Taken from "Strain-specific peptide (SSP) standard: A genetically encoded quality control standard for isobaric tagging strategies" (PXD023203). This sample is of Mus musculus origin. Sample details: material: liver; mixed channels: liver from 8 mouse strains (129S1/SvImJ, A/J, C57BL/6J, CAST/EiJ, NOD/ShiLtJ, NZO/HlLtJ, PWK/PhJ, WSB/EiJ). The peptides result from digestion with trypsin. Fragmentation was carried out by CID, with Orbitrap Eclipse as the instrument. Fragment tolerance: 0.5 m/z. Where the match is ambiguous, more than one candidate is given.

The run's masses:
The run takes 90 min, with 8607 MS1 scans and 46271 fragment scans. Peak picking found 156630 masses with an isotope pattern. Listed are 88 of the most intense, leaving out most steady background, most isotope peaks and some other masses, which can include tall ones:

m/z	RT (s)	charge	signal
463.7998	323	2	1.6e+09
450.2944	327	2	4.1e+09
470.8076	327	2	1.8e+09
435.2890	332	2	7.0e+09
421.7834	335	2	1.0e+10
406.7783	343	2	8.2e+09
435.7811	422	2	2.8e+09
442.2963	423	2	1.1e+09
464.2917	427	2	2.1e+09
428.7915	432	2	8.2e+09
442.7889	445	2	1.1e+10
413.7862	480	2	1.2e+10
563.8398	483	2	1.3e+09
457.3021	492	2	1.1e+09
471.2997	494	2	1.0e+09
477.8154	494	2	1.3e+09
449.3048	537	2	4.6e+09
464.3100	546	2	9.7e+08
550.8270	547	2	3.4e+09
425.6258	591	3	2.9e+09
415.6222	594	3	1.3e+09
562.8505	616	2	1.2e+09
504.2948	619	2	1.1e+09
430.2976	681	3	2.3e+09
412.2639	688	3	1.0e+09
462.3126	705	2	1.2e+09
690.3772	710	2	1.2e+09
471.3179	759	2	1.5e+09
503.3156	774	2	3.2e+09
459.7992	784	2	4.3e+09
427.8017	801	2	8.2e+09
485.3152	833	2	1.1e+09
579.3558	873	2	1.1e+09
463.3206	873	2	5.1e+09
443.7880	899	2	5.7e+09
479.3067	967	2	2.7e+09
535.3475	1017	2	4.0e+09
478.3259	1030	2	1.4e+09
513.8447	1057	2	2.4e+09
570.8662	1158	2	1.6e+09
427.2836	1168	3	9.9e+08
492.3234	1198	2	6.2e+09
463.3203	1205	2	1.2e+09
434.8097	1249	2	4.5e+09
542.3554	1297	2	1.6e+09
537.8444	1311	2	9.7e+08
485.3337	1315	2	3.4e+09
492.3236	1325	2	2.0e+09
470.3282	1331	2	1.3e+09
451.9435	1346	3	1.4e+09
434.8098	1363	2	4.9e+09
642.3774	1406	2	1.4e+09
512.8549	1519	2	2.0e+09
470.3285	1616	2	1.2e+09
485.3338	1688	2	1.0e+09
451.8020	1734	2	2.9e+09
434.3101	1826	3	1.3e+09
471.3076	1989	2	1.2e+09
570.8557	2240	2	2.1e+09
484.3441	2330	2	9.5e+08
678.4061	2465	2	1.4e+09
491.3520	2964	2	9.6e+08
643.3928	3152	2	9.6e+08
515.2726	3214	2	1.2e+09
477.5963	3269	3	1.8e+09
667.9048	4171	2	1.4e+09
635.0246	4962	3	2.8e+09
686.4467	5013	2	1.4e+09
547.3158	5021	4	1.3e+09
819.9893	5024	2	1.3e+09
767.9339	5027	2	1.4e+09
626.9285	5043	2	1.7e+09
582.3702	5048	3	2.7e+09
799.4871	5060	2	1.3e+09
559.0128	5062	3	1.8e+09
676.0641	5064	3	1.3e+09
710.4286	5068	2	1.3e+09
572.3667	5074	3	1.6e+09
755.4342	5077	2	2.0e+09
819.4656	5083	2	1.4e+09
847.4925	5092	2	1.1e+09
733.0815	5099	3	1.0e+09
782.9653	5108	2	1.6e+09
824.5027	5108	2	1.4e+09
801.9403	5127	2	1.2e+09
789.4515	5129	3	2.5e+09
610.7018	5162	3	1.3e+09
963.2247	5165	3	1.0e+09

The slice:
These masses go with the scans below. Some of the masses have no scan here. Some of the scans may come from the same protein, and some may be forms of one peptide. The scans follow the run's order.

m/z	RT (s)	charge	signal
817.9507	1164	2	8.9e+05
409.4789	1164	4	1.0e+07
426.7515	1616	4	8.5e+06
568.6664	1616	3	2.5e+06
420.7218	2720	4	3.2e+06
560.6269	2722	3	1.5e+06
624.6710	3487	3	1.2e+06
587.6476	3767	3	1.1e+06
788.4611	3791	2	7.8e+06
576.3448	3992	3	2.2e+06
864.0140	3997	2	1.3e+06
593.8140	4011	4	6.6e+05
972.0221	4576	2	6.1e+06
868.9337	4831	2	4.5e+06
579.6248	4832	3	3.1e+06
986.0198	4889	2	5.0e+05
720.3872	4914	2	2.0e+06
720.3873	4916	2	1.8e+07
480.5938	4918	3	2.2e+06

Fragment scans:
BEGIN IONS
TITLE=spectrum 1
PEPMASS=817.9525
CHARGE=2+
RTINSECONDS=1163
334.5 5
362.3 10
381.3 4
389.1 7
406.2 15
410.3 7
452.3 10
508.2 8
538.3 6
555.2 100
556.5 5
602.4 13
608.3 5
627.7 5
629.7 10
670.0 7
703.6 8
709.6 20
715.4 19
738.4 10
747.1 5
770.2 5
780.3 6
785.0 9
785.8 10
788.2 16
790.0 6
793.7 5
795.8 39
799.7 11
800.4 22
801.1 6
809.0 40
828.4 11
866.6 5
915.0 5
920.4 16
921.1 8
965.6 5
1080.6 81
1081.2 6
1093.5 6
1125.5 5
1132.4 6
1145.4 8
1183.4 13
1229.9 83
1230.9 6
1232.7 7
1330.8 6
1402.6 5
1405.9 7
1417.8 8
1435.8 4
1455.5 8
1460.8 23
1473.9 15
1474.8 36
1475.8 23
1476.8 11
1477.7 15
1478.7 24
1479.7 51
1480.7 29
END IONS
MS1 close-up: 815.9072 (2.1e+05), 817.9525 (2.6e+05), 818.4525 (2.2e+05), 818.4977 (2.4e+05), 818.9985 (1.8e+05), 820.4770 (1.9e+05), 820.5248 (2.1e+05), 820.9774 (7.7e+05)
Interpretation: (+304.21)-TPVLLHDHNER (firm, 99%)
Protein: Aminoacylase-1 (Acy1, Q99JW2)
Assigned peaks: 555.2 y4+, 920.4 y7+, 1132.4 y9+, 406.2 b1+, 602.4 b3+, 715.4 b4+, 828.4 b5+, 965.6 b6+, 1080.6 b7+, 1460.8 b10+, 538.3 y4-NH3+, 508.2 y8-H2O++, 809.0 precursor-H2O++

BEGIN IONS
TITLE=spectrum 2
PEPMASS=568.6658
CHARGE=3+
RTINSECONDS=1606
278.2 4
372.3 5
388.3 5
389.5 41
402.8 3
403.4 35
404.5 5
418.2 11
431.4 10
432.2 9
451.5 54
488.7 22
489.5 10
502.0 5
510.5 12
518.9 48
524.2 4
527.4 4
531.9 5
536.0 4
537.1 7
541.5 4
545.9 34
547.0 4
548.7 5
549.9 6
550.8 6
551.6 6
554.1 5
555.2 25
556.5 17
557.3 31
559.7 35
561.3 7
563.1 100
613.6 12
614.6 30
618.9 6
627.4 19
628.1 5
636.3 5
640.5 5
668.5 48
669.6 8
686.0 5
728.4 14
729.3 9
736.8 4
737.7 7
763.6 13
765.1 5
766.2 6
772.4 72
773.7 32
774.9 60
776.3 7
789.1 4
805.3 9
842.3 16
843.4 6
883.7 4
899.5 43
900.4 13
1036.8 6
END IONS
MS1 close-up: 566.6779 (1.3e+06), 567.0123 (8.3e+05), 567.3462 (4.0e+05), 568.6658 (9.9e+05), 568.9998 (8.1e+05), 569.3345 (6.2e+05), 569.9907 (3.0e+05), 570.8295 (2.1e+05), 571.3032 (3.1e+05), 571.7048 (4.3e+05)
Interpretation: (+304.21)-IHLHGNNYK(+304.21) (firm, 99%)
Protein: Alpha-tocopherol transfer protein (Ttpa, Q8BWP5)
Assigned peaks: 451.5 y1+, 614.6 y2+, 728.4 y3+, 842.3 y4+, 899.5 y5+, 518.9 y6++, 418.2 b1+, 555.2 b2+, 278.2 b2++, 668.5 b3+, 805.3 b4+, 403.4 b4++, 488.7 b6++, 545.9 b7++, 627.4 b8++, 527.4 a2+, 640.5 a3+, 669.6 b3+ 13C, 843.4 y4+ 13C, 900.4 y5+ 13C

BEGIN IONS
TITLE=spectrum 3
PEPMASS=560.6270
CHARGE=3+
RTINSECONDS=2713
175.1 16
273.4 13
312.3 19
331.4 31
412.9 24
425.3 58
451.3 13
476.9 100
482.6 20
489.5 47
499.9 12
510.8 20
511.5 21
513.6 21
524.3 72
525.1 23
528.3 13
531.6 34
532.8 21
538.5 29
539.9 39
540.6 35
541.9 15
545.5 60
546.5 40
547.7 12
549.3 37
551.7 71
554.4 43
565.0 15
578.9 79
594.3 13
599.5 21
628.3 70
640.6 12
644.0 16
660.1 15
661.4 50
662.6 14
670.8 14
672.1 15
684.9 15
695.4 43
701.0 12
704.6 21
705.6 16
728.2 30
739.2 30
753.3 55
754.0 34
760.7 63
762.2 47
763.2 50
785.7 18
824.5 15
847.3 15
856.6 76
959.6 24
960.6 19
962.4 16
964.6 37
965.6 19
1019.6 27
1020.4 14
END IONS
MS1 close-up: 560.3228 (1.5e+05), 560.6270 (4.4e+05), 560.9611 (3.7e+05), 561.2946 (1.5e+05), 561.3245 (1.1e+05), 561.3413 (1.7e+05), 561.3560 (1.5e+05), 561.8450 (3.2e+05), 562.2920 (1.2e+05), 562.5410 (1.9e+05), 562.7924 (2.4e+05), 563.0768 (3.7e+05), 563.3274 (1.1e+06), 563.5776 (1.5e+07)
Interpretation: (+304.21)-MYEGAYHVLHR (firm, 99%)
Protein: Monoglyceride lipase (Mgll, O35678)
Assigned peaks: 175.1 y1+, 425.3 y3+, 524.3 y4+, 661.4 y5+, 331.4 y5++, 824.5 y6+, 412.9 y6++, 476.9 y8++, 728.2 b3+, 1019.6 b6+, 578.9 b7++, 628.3 b8++, 684.9 b9++, 753.3 b10++, 525.1 y4+ 13C, 662.6 y5+ 13C

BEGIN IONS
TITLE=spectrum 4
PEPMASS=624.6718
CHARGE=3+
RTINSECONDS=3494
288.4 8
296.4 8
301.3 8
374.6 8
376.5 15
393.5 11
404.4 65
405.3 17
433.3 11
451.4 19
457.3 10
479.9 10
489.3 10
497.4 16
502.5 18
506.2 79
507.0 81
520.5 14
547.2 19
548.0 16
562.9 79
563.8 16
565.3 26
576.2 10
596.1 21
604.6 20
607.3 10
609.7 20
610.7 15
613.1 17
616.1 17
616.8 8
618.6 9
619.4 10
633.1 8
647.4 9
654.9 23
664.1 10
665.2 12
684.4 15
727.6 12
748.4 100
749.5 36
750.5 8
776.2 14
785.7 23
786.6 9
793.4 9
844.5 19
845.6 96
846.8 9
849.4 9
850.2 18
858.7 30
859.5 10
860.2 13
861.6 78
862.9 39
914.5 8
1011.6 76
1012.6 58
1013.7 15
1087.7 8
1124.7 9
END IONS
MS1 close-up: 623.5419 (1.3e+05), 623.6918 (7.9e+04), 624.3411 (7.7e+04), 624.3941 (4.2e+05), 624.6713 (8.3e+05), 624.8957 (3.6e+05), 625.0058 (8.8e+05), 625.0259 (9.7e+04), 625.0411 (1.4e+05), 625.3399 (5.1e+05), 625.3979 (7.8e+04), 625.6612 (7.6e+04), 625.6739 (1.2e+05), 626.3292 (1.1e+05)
Interpretation: (+304.21)-QSVELPETHQMLR (firm, 99%)
Protein: Short-chain specific acyl-CoA dehydrogenase, mitochondrial (Acads, Q07417)
Assigned peaks: 288.4 y2+, 547.2 y4+, 684.4 y5+, 393.5 y6++, 914.5 y7+, 1011.6 y8+, 506.2 y8++, 1124.7 y9+, 562.9 y9++, 433.3 b1+, 520.5 b2+, 619.4 b3+, 748.4 b4+, 861.6 b5+, 479.9 b6++, 1087.7 b7+, 727.6 b10++, 844.5 b5-NH3+, 749.5 b4+ 13C, 1012.6 y8+ 13C

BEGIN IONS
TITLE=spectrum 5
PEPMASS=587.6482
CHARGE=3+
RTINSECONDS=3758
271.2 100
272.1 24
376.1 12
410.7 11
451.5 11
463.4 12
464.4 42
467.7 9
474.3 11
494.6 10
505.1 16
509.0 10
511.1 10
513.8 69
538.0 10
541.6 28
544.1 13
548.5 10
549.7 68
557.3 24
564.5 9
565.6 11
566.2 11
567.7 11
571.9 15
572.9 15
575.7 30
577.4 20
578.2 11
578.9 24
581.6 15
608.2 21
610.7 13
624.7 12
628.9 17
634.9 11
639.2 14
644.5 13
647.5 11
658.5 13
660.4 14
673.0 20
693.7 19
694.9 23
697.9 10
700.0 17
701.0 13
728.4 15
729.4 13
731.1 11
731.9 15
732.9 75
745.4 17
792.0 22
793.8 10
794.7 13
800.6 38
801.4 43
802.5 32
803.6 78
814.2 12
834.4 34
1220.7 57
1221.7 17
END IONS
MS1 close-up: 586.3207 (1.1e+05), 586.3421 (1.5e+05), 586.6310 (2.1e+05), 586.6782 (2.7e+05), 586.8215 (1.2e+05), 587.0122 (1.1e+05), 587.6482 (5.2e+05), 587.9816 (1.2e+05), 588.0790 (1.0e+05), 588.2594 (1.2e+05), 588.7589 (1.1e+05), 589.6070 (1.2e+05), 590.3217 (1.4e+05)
Interpretation: (+304.21)-AECPELSADLRPR (firm, 99%)
Protein: Alpha-tocopherol transfer protein (Ttpa, Q8BWP5)
Assigned peaks: 271.2 y4++, 464.4 y8++, 577.4 y10++, 628.9 y11++, 693.7 y12++, 376.1 b1+, 505.1 b2+, 608.2 b3+, 834.4 b5+, 474.3 b6++, 1220.7 b9+, 610.7 b9++, 745.4 b11++, 658.5 b10-H2O++, 1221.7 b9+ 13C

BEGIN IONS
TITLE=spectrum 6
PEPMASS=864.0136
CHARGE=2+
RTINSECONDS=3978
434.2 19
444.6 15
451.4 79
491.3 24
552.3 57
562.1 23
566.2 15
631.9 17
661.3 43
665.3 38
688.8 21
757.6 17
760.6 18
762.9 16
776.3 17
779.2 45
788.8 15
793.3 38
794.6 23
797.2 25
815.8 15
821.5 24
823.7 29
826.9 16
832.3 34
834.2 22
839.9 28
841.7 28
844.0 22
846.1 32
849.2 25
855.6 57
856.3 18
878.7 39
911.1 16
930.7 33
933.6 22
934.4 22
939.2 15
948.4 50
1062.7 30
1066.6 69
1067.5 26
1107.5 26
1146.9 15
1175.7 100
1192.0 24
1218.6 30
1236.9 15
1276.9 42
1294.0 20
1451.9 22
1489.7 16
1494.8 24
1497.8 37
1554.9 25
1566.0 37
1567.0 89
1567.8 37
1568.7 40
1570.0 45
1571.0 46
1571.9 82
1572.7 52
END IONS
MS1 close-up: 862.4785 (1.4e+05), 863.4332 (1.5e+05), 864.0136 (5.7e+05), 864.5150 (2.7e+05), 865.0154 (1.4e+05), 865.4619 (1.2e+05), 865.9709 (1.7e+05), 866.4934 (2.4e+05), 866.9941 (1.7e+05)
Interpretation: (+304.21)-EGAVTSVNLTK(+304.21) (firm, 99%)
Protein: Aminoacylase-1 (Acy1, Q99JW2)
Assigned peaks: 451.4 y1+, 552.3 y2+, 665.3 y3+, 779.2 y4+, 878.7 y5+, 1066.6 y7+, 1236.9 y9+, 434.2 b1+, 491.3 b2+, 562.1 b3+, 661.3 b4+, 849.2 b6+, 948.4 b7+, 1062.7 b8+, 1175.7 b9+, 1276.9 b10+, 1218.6 y9-H2O+, 821.5 a6+, 1067.5 y7+ 13C

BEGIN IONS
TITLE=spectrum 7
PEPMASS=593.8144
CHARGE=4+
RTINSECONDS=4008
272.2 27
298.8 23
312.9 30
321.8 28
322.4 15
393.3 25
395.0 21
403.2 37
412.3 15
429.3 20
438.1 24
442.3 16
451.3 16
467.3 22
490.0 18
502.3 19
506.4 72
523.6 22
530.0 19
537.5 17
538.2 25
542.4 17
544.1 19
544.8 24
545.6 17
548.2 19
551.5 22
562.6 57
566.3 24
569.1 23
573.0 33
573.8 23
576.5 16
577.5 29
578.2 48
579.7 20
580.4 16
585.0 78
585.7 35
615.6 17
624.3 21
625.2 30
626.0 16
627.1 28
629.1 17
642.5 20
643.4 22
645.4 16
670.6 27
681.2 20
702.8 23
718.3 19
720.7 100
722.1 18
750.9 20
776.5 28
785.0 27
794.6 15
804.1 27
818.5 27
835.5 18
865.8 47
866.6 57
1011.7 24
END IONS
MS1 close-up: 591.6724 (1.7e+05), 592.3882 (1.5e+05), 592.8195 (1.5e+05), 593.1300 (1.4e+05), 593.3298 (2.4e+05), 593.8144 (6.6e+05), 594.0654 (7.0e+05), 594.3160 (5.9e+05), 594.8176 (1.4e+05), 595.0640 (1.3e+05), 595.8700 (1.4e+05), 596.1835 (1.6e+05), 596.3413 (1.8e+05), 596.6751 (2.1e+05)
Relative to scan 4, the neutral mass is about 500.23 Da heavier. Shared peaks include that scan's y8+, y8++ and y9++.
Interpretation: (+304.21)-HTVYQSVELPETHQMLR (firm, 99%)
Protein: Short-chain specific acyl-CoA dehydrogenase, mitochondrial (Acads, Q07417)
Assigned peaks: 1011.7 y8+, 506.4 y8++, 562.6 y9++, 720.7 y12++, 865.8 y14++, 442.3 b1+, 272.2 b2++, 642.5 b3+, 321.8 b3++, 403.2 b4++, 467.3 b5++, 625.2 b8++, 794.6 b11++, 624.3 b3-H2O+

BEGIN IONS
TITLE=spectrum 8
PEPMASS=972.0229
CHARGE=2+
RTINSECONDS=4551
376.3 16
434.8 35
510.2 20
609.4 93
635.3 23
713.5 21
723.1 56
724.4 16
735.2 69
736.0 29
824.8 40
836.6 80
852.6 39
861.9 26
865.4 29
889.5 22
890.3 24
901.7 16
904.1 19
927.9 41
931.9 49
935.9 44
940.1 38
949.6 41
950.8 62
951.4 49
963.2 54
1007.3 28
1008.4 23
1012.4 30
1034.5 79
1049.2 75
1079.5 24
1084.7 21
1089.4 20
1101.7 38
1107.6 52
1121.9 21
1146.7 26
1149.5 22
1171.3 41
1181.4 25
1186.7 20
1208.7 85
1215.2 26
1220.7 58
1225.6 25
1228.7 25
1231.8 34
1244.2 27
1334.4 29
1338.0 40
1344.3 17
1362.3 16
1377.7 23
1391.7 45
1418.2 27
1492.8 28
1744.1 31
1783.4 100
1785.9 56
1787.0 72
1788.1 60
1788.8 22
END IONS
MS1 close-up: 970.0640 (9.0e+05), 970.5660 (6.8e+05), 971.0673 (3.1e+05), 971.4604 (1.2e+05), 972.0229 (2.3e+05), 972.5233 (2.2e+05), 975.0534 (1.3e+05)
Interpretation: (+304.21)-EEGDSWVLNGTK(+304.21) (firm, 99%)
Protein: Short-chain specific acyl-CoA dehydrogenase, mitochondrial (Acads, Q07417)
Assigned peaks: 609.4 y3+, 836.6 y5+, 935.9 y6+, 1121.9 y7+, 1208.7 y8+, 735.2 b4+, 1107.6 b7+, 1220.7 b8+, 1391.7 b10+, 1492.8 b11+, 1089.4 b7-H2O+, 1079.5 a7+, 963.2 precursor-H2O++, 736.0 b4+ 13C

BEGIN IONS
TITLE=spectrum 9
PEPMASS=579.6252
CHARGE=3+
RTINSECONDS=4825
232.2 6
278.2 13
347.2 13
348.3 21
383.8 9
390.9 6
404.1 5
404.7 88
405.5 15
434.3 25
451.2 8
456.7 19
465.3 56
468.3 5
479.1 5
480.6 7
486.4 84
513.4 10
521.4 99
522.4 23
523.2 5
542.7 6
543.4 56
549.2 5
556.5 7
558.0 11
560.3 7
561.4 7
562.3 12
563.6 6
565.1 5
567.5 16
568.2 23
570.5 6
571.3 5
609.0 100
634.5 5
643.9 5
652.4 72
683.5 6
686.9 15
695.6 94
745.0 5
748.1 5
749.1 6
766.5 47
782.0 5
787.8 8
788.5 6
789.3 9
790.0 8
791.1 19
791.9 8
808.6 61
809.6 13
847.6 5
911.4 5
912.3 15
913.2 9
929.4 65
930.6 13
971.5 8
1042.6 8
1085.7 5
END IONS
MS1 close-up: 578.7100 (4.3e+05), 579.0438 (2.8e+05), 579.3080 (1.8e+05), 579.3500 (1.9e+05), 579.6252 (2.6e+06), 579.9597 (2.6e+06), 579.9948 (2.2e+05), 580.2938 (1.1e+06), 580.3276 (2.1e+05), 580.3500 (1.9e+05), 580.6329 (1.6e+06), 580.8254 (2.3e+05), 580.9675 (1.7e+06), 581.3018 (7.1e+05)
Interpretation: (+304.21)-YNIIYNMSSDGR (firm, 99%)
Protein: Cytochrome P450 4A14 (Cyp4a14, O35728)
Assigned peaks: 232.2 y2+, 347.2 y3+, 434.3 y4+, 521.4 y5+, 766.5 y7+, 383.8 y7++, 929.4 y8+, 465.3 y8++, 1042.6 y9+, 468.3 b1+, 348.3 b3++, 808.6 b4+, 971.5 b5+, 486.4 b5++, 1085.7 b6+, 543.4 b6++, 609.0 b7++, 782.0 b11++, 686.9 b9-H2O++, 652.4 y6+ or b8++, 695.6 b3+ or b9++, 522.4 y5+ 13C, 809.6 b4+ 13C, 930.6 y8+ 13C

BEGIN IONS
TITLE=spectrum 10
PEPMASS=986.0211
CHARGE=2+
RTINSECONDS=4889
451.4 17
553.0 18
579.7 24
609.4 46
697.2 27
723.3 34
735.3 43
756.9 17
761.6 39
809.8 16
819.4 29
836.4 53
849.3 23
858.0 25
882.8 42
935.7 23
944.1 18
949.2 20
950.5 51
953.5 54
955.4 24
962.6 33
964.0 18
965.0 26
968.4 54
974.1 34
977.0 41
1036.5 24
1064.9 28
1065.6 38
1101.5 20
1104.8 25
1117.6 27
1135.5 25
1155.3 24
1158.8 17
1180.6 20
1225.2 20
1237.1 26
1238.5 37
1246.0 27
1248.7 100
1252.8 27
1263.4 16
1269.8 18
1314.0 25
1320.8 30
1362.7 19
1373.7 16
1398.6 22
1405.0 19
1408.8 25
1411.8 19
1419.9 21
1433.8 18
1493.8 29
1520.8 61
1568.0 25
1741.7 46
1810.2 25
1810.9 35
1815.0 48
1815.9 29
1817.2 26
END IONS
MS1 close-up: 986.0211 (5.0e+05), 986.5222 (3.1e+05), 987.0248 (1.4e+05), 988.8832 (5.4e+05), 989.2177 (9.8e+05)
Relative to scan 8, this peptide measures about 28.00 Da heavier. Recurring here: scan 8's b4+, y3+, y5+ and y6+. Moved by the same mass: scan 8's b7+ to 1135.5, b8+ to 1248.7, b11+ to 1520.8.
Interpretation: (+304.21)-EEGDS(+27.99)WVLNGTK(+304.21) (good, 90%)
Protein: Short-chain specific acyl-CoA dehydrogenase, mitochondrial (Acads, Q07417)
Assigned peaks: 451.4 y1+, 609.4 y3+, 723.3 y4+, 836.4 y5+, 935.7 y6+, 1408.8 y10+, 735.3 b4+, 1036.5 b6+, 1135.5 b7+, 1248.7 b8+, 1362.7 b9+, 1520.8 b11+, 819.4 y5-NH3+, 977.0 precursor-H2O++

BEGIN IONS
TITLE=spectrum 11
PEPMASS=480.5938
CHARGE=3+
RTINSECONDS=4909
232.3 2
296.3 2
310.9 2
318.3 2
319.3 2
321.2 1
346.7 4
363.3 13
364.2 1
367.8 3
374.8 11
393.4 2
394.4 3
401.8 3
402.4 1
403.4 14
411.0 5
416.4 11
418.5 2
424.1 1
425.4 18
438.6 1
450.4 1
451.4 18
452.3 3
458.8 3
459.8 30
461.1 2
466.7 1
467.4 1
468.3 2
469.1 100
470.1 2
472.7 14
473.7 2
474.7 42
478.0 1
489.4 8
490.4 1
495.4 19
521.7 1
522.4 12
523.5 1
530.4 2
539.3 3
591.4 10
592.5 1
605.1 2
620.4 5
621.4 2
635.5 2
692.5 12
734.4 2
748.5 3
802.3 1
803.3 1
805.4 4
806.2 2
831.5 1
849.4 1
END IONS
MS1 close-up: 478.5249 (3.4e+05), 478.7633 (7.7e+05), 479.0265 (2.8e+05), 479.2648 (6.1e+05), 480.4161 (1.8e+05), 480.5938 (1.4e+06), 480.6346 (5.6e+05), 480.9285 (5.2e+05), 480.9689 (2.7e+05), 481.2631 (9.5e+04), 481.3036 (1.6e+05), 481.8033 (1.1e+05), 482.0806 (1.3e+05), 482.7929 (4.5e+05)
Interpretation: (+304.21)-IAMQTLDMGR (firm, 99%)
Protein: Short-chain specific acyl-CoA dehydrogenase, mitochondrial (Acads, Q07417)
Assigned peaks: 363.3 y3+, 591.4 y5+, 692.5 y6+, 346.7 y6++, 411.0 y7++, 489.4 b2+, 620.4 b3+, 748.5 b4+, 374.8 b4++, 425.4 b5++, 539.3 b7++, 401.8 y7-H2O++, 416.4 b5-H2O++, 474.7 precursor-H2O+++, 364.2 y3+ 13C, 490.4 b2+ 13C, 592.5 y5+ 13C, 621.4 b3+ 13C

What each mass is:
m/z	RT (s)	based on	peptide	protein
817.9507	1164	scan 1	(+304.21)-TPVLLHDHNER	Acy1
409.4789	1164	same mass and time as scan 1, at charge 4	(+304.21)-TPVLLHDHNER	Acy1
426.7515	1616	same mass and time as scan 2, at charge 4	(+304.21)-IHLHGNNYK(+304.21)	Ttpa
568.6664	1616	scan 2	(+304.21)-IHLHGNNYK(+304.21)	Ttpa
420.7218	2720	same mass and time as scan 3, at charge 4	(+304.21)-MYEGAYHVLHR	Mgll
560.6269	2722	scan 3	(+304.21)-MYEGAYHVLHR	Mgll
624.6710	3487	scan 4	(+304.21)-QSVELPETHQMLR	Acads
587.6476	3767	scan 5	(+304.21)-AECPELSADLRPR	Ttpa
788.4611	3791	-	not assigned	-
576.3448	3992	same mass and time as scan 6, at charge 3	(+304.21)-EGAVTSVNLTK(+304.21)	Acy1
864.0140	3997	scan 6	(+304.21)-EGAVTSVNLTK(+304.21)	Acy1
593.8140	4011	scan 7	(+304.21)-HTVYQSVELPETHQMLR	Acads
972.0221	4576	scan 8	(+304.21)-EEGDSWVLNGTK(+304.21)	Acads
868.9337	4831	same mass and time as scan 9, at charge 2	(+304.21)-YNIIYNMSSDGR	Cyp4a14
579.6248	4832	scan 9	(+304.21)-YNIIYNMSSDGR	Cyp4a14
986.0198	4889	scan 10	(+304.21)-EEGDS(+27.99)WVLNGTK(+304.21)	Acads
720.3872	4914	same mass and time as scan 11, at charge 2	(+304.21)-IAMQTLDMGR	Acads
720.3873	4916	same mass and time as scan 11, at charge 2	(+304.21)-IAMQTLDMGR	Acads
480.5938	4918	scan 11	(+304.21)-IAMQTLDMGR	Acads

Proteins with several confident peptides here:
- Scans 1 and 6: 2 peptides of Aminoacylase-1 (Acy1, Q99JW2). These scans cover residues 245-255 and 368-378 of its 408 residues.
- Scans 2 and 5: 2 peptides of Alpha-tocopherol transfer protein (Ttpa, Q8BWP5). These scans cover residues 78-90 and 222-230 of its 278 residues.
- Scans 4, 7, 8, 10 and 11: 4 peptides of Short-chain specific acyl-CoA dehydrogenase, mitochondrial (Acads, Q07417). These scans cover residues 26-42, 172-183 and 263-272 of its 412 residues.